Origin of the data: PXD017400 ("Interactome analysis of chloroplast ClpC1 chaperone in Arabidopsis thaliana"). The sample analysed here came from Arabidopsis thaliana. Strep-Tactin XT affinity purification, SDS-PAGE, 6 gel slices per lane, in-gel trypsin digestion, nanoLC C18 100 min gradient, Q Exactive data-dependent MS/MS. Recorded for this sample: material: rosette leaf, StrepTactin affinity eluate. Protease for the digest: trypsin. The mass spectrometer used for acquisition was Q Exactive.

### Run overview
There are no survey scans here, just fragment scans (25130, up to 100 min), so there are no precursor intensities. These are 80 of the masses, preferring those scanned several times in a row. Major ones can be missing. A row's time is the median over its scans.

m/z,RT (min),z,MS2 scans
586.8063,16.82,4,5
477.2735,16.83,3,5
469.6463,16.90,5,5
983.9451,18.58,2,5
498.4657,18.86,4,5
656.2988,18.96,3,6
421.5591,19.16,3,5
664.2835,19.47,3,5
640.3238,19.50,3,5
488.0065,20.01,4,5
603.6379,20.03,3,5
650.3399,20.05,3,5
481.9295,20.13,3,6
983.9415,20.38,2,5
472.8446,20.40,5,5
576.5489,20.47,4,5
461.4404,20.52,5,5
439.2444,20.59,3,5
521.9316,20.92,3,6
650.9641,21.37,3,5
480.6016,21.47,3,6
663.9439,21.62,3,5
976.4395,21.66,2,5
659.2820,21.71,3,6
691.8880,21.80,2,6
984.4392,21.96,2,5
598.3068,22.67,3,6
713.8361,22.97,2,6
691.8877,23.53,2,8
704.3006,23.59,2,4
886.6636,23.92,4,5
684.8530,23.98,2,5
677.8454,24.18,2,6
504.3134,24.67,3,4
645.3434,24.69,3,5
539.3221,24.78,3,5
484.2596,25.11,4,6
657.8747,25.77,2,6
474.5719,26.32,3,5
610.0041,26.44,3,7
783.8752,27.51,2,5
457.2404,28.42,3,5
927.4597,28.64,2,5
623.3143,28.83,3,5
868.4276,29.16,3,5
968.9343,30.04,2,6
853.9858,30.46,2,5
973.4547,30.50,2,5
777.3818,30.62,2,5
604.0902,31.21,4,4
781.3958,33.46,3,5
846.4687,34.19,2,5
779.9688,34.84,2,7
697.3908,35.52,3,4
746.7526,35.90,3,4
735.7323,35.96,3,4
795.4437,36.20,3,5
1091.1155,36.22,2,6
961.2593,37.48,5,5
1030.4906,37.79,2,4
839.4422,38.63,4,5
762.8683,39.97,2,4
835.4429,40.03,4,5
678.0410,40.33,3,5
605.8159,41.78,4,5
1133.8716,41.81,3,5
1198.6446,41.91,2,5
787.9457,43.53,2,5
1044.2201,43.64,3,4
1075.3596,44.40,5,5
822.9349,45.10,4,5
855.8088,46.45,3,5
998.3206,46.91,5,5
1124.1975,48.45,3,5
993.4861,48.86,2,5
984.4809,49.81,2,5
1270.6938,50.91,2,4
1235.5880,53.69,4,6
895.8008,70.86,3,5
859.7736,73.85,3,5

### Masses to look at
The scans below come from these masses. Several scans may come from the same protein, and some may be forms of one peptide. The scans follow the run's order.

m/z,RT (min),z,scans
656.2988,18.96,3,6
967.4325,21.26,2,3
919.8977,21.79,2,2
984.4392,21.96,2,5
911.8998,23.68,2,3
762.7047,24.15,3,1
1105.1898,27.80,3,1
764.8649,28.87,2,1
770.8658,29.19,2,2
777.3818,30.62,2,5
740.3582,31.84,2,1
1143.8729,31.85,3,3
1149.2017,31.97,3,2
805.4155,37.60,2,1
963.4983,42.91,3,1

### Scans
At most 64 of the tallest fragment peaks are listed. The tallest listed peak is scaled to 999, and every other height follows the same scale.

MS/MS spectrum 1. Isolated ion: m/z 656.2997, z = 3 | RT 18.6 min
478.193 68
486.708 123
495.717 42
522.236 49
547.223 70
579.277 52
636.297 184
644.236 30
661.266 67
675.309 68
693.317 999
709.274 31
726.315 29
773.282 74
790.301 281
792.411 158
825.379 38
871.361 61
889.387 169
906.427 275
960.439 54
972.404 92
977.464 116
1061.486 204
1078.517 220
Putative IDs: {"M(ox)VGENNEVTANVGGGSSSNK": "90%"}
Fragment ions: y6 = 579.277, y7 +G = 636.297, y8 +G = 693.317, y10 +NV = 906.427, y11 +A = 977.464, y12 +T = 1078.517, b5 = 547.223, b6 +N = 661.266, b7 +E = 790.301, b8 +V = 889.387, y8-H2O = 675.309, y11-NH3 = 960.439, y12-NH3 = 1061.486, b6-NH3 = 644.236, b7-NH3 = 773.282, b8-CH4SO = 825.379, b8-H2O = 871.361, b9-H2O = 972.404

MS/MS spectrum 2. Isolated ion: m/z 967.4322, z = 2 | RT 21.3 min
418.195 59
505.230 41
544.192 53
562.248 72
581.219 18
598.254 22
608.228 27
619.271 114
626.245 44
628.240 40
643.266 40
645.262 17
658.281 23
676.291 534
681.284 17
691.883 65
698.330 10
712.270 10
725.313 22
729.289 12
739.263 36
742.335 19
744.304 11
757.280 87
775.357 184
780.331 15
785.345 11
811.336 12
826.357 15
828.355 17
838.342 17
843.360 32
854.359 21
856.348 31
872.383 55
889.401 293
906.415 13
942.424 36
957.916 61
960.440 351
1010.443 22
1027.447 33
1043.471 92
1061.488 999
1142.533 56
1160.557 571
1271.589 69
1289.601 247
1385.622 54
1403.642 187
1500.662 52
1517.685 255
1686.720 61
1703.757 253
Putative IDs: {"MVGENNEVTANVGGGSSSN(-nh3)K": "70%"}
Fragment ions: y4 = 418.195, y5 +S = 505.230, y6 +G = 562.248, y7 +G = 619.271, y8 +G = 676.291, y9 +V = 775.357, y10 +N = 889.401, y11 +A = 960.440, y12 +T = 1061.488, y13 +V = 1160.557, y14 +E = 1289.601, y15 +N = 1403.642, y16 +N = 1517.685, y18 +GE = 1703.757, b6 = 645.262, y8-H2O = 658.281, y10-NH3 = 872.383, y11-H2O = 942.424, y12-H2O = 1043.471, y14-H2O = 1271.589, y15-H2O = 1385.622, y16-NH3 = 1500.662, y18-NH3 = 1686.720, b6-NH3 = 628.240, b7-NH3 = 757.280, b8-NH3 = 856.348, b10-H2O = 1027.447

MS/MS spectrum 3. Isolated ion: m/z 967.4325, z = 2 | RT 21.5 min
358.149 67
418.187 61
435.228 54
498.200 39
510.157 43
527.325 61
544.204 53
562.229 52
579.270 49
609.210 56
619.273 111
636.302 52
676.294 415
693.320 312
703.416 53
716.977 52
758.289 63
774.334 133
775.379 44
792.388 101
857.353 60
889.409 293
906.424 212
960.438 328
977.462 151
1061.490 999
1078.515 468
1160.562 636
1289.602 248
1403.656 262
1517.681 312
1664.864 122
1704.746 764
Putative IDs: no reliable match

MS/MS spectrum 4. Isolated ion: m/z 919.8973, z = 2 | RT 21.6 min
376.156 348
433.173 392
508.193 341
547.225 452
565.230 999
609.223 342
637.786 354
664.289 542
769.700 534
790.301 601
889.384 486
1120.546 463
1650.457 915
Against scan 1, the neutral mass is about 128.10 Da lighter. Recurring here: scan 1's b5, b7 and b8. Shifted by that mass: that scan's y7 to 508.193 (y6 here), y8 to 565.230 (y7 here).
Putative IDs: {"M(ox)VGENNEVTANVGGGSSSN": "90%"}
Fragment ions: y6 = 508.193, y7 +G = 565.230, y8 +V = 664.289, b4 = 433.173, b5 +N = 547.225, b7 +NE = 790.301, b8 +V = 889.384

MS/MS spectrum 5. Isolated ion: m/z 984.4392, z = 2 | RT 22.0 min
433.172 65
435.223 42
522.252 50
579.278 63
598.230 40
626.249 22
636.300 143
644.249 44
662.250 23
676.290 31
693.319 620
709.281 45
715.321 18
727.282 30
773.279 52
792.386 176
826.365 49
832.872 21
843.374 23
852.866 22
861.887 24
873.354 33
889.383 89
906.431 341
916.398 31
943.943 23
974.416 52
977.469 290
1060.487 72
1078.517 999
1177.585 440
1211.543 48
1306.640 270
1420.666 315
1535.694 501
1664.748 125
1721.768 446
Against scan 1, the neutral mass is about 0.99 Da heavier. The peaks in common include that scan's y6, y7, y8, y10, y11 and y12. Moved by the same mass: scan 1's b6 to 662.250.
Putative IDs: {"M(ox)VGEN(deam)NEVTANVGGGSSSNK": "75%", "M(ox)VGENN(deam)EVTANVGGGSSSNK": "20%"}
Fragment ions (first sequence): y4 = 435.223, y5 +S = 522.252, y6 +G = 579.278, y7 +G = 636.300, y8 +G = 693.319, y9 +V = 792.386, y10 +N = 906.431, y11 +A = 977.469, y12 +T = 1078.517, y13 +V = 1177.585, y14 +E = 1306.640, y15 +N = 1420.666, y16 +N(deam) = 1535.694, y17 +E = 1664.748, y17^2 = 832.872, y18 +G = 1721.768, b4 = 433.172, b6 +N(deam)N = 662.250, y8-NH3 = 676.290, y12-H2O = 1060.487, y18-NH3^2 = 852.866, b7-H2O = 773.279, b8-CH4SO = 826.365

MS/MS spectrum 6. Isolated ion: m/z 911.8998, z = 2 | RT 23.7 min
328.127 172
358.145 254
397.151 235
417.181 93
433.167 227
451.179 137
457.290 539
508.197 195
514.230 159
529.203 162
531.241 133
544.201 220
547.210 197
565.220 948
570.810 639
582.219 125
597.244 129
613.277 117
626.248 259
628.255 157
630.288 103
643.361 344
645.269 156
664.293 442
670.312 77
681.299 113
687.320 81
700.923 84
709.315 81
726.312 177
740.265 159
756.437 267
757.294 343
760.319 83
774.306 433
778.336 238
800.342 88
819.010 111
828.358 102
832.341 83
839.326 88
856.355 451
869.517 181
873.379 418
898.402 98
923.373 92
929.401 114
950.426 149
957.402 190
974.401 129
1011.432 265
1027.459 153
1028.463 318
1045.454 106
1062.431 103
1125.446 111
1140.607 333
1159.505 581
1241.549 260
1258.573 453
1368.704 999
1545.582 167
Compared with scan 4, this peptide measures about 15.99 Da lighter. The peaks in common include that scan's y6, y7 and y8. Shifted by that mass: that scan's b4 to 417.181, b7 to 774.306, b8 to 873.379.
Putative IDs: {"MVGENNEVTANVGGGSSSN": "99%"}
Fragment ions: y5 = 451.179, y6 +G = 508.197, y7 +G = 565.220, y8 +V = 664.293, y9 +N = 778.336, y11 +TA = 950.426, b4 = 417.181, b6 +NN = 645.269, b7 +E = 774.306, b8 +V = 873.379, b10 +TA = 1045.454, b11 +N = 1159.505, b12 +V = 1258.573, y5-H2O = 433.167, y7-H2O = 547.210, y9-H2O = 760.319, y10-NH3 = 832.341, b7-NH3 = 757.294, b8-NH3 = 856.355, b9-NH3 = 957.402, b10-H2O = 1027.459, b12-NH3 = 1241.549

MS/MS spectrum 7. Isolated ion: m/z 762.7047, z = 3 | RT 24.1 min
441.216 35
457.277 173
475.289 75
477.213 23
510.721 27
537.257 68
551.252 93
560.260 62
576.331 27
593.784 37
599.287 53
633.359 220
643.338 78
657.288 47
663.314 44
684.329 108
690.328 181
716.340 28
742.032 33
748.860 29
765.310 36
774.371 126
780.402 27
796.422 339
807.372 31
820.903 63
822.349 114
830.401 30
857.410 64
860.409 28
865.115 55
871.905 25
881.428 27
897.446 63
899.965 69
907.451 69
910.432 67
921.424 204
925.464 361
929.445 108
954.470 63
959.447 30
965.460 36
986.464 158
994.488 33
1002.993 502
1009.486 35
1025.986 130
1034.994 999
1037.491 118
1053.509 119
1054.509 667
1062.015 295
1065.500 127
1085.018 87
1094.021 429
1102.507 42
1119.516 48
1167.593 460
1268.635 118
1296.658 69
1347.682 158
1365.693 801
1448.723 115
Putative IDs: {"VGGGSSSNKM(ox)PTLEEYGTNLTK": "99%"}
Fragment ions: y4 = 475.289, y5 +T = 576.331, y6 +G = 633.359, y7 +Y = 796.422, y8 +E = 925.464, y9 +E = 1054.509, y10 +L = 1167.593, y11 +T = 1268.635, y12 +P = 1365.693, y14^2 +KM(ox) = 820.903, y20^2 = 1065.500, y21^2 +G = 1094.021, b9 = 774.371, b10 +M(ox) = 921.424, b12 +PT = 1119.516, b12^2 = 560.260, y4-H2O = 457.277, y8-H2O = 907.451, y9-NH3 = 1037.491, y12-H2O = 1347.682, y13-CH4SO = 1448.723, y21-CH4SO^2 = 1062.015, y21-H2O^2 = 1085.018, b10-CH4SO = 857.410, b11-CH4SO = 954.470, b12-H2O^2 = 551.252, int(SNKM(ox)) = 477.213

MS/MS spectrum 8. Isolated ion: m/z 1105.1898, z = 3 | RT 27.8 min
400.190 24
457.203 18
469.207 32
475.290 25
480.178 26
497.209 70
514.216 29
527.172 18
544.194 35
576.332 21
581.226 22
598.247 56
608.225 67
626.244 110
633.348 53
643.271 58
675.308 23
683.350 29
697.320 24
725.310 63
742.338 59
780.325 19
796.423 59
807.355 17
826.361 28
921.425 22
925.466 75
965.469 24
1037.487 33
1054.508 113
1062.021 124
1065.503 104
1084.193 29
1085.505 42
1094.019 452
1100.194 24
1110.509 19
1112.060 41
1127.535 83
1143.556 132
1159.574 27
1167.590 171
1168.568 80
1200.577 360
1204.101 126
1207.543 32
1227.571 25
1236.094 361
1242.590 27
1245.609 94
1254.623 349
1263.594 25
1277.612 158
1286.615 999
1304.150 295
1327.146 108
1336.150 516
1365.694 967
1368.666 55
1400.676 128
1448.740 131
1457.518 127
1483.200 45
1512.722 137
Compared with scan 7, this peptide measures about 1027.46 Da heavier. Shared peaks include scan 7's y5, y7, y8, y9, y10, y12, y20^2 and y21^2.
Putative IDs: {"VGENNEVTANVGGGSSSNKM(ox)PTLEEYGTNLTK": "99%"}
Fragment ions: y4 = 475.290, y5 +T = 576.332, y7 +YG = 796.423, y8 +E = 925.466, y9 +E = 1054.508, y10 +L = 1167.590, y12 +PT = 1365.694, y12^2 = 683.350, y13 +M(ox) = 1512.722, y20^2 = 1065.503, y21^2 +G = 1094.019, y22^2 +V = 1143.556, y23^2 +N = 1200.577, y24^2 +A = 1236.094, y25^2 +T = 1286.615, y26^2 +V = 1336.150, y27^2 +E = 1400.676, b6 = 643.271, b7 +V = 742.338, b11 = 1127.535, y9-NH3 = 1037.487, y13-CH4SO = 1448.740, y21-CH4SO^2 = 1062.021, y21-NH3^2 = 1085.505, y23-CH4SO^2 = 1168.568, y24-CH4SO^2 = 1204.101, y24-NH3^2 = 1227.571, y25-CH4SO^2 = 1254.623, y25-H2O^2 = 1277.612, y26-CH4SO^2 = 1304.150, y26-H2O^2 = 1327.146, y27-CH4SO^2 = 1368.666, b6-NH3 = 626.244, b7-NH3 = 725.310, b8-NH3 = 826.361, b11-NH3 = 1110.509, int(NNEV) = 457.203

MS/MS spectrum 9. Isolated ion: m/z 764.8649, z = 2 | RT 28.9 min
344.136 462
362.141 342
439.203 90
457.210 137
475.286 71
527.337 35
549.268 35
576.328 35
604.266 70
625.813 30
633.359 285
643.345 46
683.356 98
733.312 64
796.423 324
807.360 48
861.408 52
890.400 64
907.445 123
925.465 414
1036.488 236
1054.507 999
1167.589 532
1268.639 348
Relative to scan 7, the neutral mass is about 757.38 Da lighter. Recurring here: scan 7's y4, y5, y6, y7, y8, y9, y10 and y11. Moved by the same mass: scan 7's b12 to 362.141 (b3 here).
Putative IDs: {"M(diox)PTLEEYGTNLTK": "90%"}
Fragment ions: y4 = 475.286, y5 +T = 576.328, y6 +G = 633.359, y7 +Y = 796.423, y8 +E = 925.465, y9 +E = 1054.507, y10 +L = 1167.589, y11 +T = 1268.639, y12^2 +P = 683.356, b3 +M(diox)PT = 362.141, b5 +LE = 604.266, b6 +E = 733.312, y8-H2O = 907.445, y9-H2O = 1036.488, y11-H2O^2 = 625.813, b4-H2O = 457.210

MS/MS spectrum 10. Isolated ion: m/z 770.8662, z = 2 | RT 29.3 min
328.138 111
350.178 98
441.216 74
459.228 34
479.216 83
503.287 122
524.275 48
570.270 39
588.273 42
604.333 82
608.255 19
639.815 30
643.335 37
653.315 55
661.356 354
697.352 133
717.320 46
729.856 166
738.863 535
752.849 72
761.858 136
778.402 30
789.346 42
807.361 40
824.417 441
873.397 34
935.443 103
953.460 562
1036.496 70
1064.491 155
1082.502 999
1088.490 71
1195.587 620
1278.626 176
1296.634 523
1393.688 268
Putative IDs: {"M(ox)PTLEEYGTNLT(fo)K": "80%", "M(ox)PTLEEYGT(fo)NLTK": "10%"}
Fragment ions (first sequence): y4 = 503.287, y5 +T = 604.333, y6 +G = 661.356, y7 +Y = 824.417, y8 +E = 953.460, y9 +E = 1082.502, y10 +L = 1195.587, y11 +T = 1296.634, y12 +P = 1393.688, y12^2 = 697.352, b4 = 459.228, b5 +E = 588.273, b6 +E = 717.320, y8-H2O = 935.443, y9-H2O = 1064.491, y11-H2O = 1278.626, y11-H2O^2 = 639.815, b4-H2O = 441.216, b5-CH4SO = 524.275, b6-CH4SO = 653.315, b8-CH4SO = 873.397, b10-CH4SO = 1088.490, parent-CH4SO^2 = 738.863, parent-H2O^2 = 761.858

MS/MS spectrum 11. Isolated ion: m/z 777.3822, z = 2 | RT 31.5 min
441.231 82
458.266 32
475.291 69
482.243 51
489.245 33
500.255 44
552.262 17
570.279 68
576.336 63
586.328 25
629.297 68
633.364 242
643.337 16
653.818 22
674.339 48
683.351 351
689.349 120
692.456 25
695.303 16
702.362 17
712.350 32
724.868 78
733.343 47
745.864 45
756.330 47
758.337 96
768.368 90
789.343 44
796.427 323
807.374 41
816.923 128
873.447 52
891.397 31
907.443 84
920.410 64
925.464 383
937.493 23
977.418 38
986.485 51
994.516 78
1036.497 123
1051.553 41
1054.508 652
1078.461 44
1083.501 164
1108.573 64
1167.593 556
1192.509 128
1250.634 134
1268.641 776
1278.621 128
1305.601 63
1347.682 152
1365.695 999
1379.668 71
Compared with scan 9, this peptide measures about 25.03 Da heavier. The peaks in common include that scan's y5, y6, y7, y8, y9, y10, y11 and y12^2. Moved by the same mass: that scan's b5 to 629.297, b6 to 758.337.
Putative IDs: {"(cam)-MPTLEEYGTNLTK": "55%", "M(cam)PTLEEYGTNLTK": "35%"}
Fragment ions (first sequence): y4 = 475.291, y5 +T = 576.336, y6 +G = 633.364, y7 +Y = 796.427, y8 +E = 925.464, y9 +E = 1054.508, y10 +L = 1167.593, y11 +T = 1268.641, y12 +P = 1365.695, y12^2 = 683.351, b4 = 500.255, b5 +E = 629.297, b6 +E = 758.337, y4-NH3 = 458.266, y9-H2O = 1036.497, y11-H2O = 1250.634, y12-H2O = 1347.682, y12-H2O^2 = 674.339, b4-H2O = 482.243, int(PTLEE) = 570.279, int(PTLEEY) = 733.343

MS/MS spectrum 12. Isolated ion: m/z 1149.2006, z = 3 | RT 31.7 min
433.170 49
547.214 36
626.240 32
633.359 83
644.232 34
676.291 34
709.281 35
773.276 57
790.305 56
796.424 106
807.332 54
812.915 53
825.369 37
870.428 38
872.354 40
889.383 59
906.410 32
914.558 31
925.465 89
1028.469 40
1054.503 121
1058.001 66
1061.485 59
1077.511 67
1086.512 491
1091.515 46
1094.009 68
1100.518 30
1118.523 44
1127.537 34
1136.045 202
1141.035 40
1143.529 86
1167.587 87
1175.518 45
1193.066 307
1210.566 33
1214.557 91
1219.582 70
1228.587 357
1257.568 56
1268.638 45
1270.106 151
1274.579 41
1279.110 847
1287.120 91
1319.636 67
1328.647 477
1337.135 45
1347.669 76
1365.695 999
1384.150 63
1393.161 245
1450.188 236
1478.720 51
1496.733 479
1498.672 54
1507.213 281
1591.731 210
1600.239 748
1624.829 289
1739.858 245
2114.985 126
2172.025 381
Against scan 8, this peptide measures about 132.03 Da heavier. Shared peaks include scan 8's y7, y8, y9, y10 and y12.
Putative IDs: {"M(ox)VGENNEVTANVGGGSSSN(deam)KMPTLEEYGTNLTK": "98%"}
Fragment ions: y6 = 633.359, y7 +Y = 796.424, y8 +E = 925.465, y9 +E = 1054.503, y10 +L = 1167.587, y11 +T = 1268.638, y12 +P = 1365.695, y13 +M = 1496.733, y14 +K = 1624.829, y14^2 = 812.915, y15 +N(deam) = 1739.858, y15^2 = 870.428, y20 = 2114.985, y20^2 = 1058.001, y21 +G = 2172.025, y21^2 = 1086.512, y22^2 +V = 1136.045, y23^2 +N = 1193.066, y24^2 +A = 1228.587, y25^2 +T = 1279.110, y26^2 +V = 1328.647, y27^2 +E = 1393.161, y28^2 +N = 1450.188, y29^2 +N = 1507.213, y31^2 +GE = 1600.239, b4 = 433.170, b5 +N = 547.214, b7 +NE = 790.305, b8 +V = 889.383, b12 = 1274.579, y12-H2O = 1347.669, y13-H2O = 1478.720, y21-H2O^2 = 1077.511, y22-NH3^2 = 1127.537, y24-H2O^2 = 1219.582, y25-H2O^2 = 1270.106, y26-H2O^2 = 1319.636, y27-H2O^2 = 1384.150, y31-NH3^2 = 1591.731, b6-NH3 = 644.232, b7-NH3 = 773.276, b8-NH3 = 872.354, b12-CH4SO = 1210.566, parent-NH3^3 = 1143.529

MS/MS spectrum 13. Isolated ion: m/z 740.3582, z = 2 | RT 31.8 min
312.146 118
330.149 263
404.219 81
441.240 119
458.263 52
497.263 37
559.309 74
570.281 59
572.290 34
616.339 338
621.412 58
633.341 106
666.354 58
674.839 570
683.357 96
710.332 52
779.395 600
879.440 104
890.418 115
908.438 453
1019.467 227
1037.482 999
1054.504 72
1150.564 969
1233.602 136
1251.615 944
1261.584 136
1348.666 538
Putative IDs: {"MPTLEEYGTN(-nh3)LTK": "70%"}
Fragment ions: y4 = 458.263, y5 +T = 559.309, y7 +YG = 779.395, y8 +E = 908.438, y9 +E = 1037.482, y10 +L = 1150.564, y11 +T = 1251.615, y12 +P = 1348.666, y12^2 = 674.839, b3 +MPT = 330.149, y4-NH3 = 441.240, y9-H2O = 1019.467, y11-H2O = 1233.602, int(PTLEE) = 570.281

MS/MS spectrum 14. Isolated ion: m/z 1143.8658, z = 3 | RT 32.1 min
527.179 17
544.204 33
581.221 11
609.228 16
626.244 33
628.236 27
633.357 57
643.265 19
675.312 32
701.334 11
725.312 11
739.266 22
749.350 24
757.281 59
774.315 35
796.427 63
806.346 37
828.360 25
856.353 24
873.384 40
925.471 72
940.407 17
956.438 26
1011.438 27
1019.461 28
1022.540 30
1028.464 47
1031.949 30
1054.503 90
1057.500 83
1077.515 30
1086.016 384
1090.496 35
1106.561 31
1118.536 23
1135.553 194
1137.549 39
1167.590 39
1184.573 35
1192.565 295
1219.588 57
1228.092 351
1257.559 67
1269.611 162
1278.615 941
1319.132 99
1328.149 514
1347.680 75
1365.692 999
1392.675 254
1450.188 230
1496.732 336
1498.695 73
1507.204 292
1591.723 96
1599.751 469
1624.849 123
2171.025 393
Against scan 12, the neutral mass is about 16.00 Da lighter. Shared peaks include scan 12's y7, y8, y9, y10, y12, y13, y28^2 and y29^2.
Putative IDs: {"MVGENN(deam)EVTANVGGGSSSNKMPTLEEYGTNLTK": "85%", "MVGENNEVTANVGGGSSSNKMPTLEEYGTNLTK with an M+1 precursor": "10%"}
Fragment ions (first sequence): y6 = 633.357, y7 +Y = 796.427, y8 +E = 925.471, y9 +E = 1054.503, y10 +L = 1167.590, y12 +PT = 1365.692, y13 +M = 1496.732, y20^2 = 1057.500, y21 +G = 2171.025, y21^2 = 1086.016, y22^2 +V = 1135.553, y23^2 +N = 1192.565, y24^2 +A = 1228.092, y25^2 +T = 1278.615, y26^2 +V = 1328.149, y27^2 +E = 1392.675, y28^2 +N(deam) = 1450.188, y29^2 +N = 1507.204, b31^2 = 1591.723, y12-H2O = 1347.680, y21-NH3^2 = 1077.515, y24-NH3^2 = 1219.588, y25-H2O^2 = 1269.611, y26-H2O^2 = 1319.132, y29-NH3^2 = 1498.695, b6-H2O = 628.236, b7-H2O = 757.281, b8-H2O = 856.353

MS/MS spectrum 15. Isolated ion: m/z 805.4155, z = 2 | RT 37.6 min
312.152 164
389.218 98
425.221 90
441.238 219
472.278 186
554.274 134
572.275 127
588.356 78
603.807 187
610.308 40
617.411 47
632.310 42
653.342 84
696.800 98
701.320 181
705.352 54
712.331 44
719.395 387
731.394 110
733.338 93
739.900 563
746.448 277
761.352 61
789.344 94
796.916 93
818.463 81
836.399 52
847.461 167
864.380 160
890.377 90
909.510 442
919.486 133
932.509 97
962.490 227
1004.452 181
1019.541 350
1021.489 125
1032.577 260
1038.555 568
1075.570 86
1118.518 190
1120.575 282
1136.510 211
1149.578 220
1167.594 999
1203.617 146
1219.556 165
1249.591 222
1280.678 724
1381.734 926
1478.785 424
Putative IDs: {"MPTLEEYGTNLTKL": "99%"}
Fragment ions: y7 = 746.448, y8 +Y = 909.510, y9 +E = 1038.555, y10 +E = 1167.594, y11 +L = 1280.678, y12 +T = 1381.734, y13 +P = 1478.785, y13^2 = 739.900, b5 = 572.275, b6 +E = 701.320, b7 +Y = 864.380, b10 +GTN = 1136.510, b11 +L = 1249.591, y10-H2O = 1149.578, y13-NH3^2 = 731.394, b4-H2O = 425.221, b5-H2O = 554.274, b9-H2O = 1004.452, parent-NH3^2 = 796.916, int(PTLE) = 441.238

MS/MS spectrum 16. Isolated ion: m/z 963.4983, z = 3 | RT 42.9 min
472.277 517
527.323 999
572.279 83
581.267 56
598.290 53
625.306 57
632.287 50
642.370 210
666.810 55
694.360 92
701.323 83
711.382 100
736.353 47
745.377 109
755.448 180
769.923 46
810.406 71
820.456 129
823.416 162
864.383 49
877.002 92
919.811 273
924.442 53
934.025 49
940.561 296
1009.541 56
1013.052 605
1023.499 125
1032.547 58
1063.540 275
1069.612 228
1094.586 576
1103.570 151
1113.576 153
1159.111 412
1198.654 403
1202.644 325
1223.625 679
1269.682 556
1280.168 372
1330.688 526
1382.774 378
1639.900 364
Against scan 15, the neutral mass is about 1278.66 Da heavier. The peaks in common include scan 15's b5, b6 and b7.
Putative IDs: {"MPTLEEYGTNLT(fo)KLAEEGKLDPVVGR": "60%", "MPTLEEYGTNLTK(fo)LAEEGKLDPVVGR": "30%"}
Fragment ions (first sequence): y5 = 527.323, y6 +D = 642.370, y7 +L = 755.448, y9 +GK = 940.561, y10 +E = 1069.612, y11 +E = 1198.654, y12 +A = 1269.682, y13 +L = 1382.774, y15 +T(fo)K = 1639.900, y15^2 = 820.456, y16^2 +L = 877.002, y17^2 +N = 934.025, y19^2 +GT = 1013.052, y20^2 +Y = 1094.586, y21^2 +E = 1159.111, y22^2 +E = 1223.625, y23^2 +L = 1280.168, y24^2 +T = 1330.688, b5 = 572.279, b6 +E = 701.323, b7 +Y = 864.383, b14^2 = 810.406

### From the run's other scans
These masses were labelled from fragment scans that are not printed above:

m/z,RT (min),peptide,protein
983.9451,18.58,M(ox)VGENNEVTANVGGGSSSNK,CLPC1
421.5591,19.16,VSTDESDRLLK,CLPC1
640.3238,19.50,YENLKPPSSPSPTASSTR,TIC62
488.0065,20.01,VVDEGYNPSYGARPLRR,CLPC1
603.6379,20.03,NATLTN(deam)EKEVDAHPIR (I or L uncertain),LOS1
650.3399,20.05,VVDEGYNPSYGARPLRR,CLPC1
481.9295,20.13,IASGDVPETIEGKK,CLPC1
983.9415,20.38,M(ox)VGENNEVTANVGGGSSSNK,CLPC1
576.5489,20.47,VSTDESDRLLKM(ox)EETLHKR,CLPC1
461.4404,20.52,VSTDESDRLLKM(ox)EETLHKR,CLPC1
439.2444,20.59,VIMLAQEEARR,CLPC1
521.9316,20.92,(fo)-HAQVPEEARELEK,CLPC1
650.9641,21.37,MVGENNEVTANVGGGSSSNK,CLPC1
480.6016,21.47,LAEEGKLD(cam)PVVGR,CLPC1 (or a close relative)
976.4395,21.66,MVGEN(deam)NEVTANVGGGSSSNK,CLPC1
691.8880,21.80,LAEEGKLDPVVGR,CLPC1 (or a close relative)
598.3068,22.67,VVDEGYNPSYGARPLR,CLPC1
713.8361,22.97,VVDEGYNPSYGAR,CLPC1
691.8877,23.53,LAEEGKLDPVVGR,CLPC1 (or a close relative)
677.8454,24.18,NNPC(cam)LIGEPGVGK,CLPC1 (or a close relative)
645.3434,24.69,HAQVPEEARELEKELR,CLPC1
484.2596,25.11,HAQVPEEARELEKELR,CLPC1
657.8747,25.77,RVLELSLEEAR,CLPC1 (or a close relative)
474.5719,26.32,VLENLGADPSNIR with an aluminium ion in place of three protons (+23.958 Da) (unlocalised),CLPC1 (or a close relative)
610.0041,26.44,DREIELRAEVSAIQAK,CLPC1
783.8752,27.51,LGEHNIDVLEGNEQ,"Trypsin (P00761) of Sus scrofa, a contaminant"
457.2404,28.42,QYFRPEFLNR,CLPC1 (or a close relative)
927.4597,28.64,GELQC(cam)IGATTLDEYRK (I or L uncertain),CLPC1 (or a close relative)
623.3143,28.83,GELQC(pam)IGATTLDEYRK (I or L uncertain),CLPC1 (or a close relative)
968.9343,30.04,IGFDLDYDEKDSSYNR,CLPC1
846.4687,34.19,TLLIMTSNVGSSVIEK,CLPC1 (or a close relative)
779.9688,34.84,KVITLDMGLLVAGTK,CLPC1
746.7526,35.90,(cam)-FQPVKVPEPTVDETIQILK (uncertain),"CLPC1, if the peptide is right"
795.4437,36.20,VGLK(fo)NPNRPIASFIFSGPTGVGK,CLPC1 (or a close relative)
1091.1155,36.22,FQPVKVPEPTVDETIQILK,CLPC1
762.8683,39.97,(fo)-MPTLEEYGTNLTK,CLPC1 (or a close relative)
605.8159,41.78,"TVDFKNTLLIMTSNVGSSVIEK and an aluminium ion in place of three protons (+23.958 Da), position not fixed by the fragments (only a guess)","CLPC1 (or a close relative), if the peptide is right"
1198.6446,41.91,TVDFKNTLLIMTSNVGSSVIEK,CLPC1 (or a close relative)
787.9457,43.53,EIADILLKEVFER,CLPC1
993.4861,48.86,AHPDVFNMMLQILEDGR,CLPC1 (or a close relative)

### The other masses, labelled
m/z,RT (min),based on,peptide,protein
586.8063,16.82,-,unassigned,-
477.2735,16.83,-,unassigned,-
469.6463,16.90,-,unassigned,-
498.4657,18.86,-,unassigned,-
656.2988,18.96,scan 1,M(ox)VGENNEVTANVGGGSSSNK,CLPC1
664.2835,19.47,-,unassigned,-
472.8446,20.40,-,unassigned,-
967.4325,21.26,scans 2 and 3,MVGENNEVTANVGGGSSSN(-nh3)K (uncertain),"CLPC1, if the peptide is right"
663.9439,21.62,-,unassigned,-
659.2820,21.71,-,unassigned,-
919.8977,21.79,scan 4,M(ox)VGENNEVTANVGGGSSSN,CLPC1
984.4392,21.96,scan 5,M(ox)VGEN(deam)NEVTANVGGGSSSNK (site uncertain),CLPC1
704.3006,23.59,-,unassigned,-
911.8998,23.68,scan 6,MVGENNEVTANVGGGSSSN,CLPC1
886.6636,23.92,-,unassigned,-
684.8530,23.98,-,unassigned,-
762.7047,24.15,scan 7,VGGGSSSNKM(ox)PTLEEYGTNLTK,CLPC1
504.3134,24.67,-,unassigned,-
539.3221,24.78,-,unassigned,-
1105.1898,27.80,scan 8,VGENNEVTANVGGGSSSNKM(ox)PTLEEYGTNLTK,CLPC1
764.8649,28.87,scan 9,M(diox)PTLEEYGTNLTK,CLPC1 (or a close relative)
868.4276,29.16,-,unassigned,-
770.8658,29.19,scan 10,M(ox)PTLEEYGTNLT(fo)K (site uncertain),CLPC1 (or a close relative)
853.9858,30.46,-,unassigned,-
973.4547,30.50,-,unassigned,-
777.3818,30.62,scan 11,(cam)-MPTLEEYGTNLTK (site uncertain),CLPC1 (or a close relative)
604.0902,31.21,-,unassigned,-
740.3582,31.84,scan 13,MPTLEEYGTN(-nh3)LTK (uncertain),"CLPC1 (or a close relative), if the peptide is right"
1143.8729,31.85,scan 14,MVGENN(deam)EVTANVGGGSSSNKMPTLEEYGTNLTK,CLPC1
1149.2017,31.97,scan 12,M(ox)VGENNEVTANVGGGSSSN(deam)KMPTLEEYGTNLTK,CLPC1
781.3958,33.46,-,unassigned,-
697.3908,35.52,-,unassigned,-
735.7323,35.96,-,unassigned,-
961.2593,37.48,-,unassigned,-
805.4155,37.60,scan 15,MPTLEEYGTNLTKL,CLPC1 (or a close relative)
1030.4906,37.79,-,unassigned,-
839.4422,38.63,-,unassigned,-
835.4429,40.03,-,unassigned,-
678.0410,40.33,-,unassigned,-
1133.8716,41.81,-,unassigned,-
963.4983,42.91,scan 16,MPTLEEYGTNLT(fo)KLAEEGKLDPVVGR (site uncertain),CLPC1 (or a close relative)
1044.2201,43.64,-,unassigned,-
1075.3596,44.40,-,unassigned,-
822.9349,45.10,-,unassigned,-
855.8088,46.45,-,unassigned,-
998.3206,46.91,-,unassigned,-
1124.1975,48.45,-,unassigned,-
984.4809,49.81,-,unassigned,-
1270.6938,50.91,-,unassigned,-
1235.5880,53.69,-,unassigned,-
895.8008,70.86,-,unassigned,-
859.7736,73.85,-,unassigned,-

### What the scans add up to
- Scans 1, 4, 5, 6, 7, 8, 9, 10, 11, 12, 14, 15 and 16: 8 peptides of Chaperone protein ClpC1, chloroplastic (CLPC1, Q9FI56). These scans cover residues 234-279 of its 929 residues. 3 of the peptides could also come from a close relative. Scans 2 and 13 may belong here too.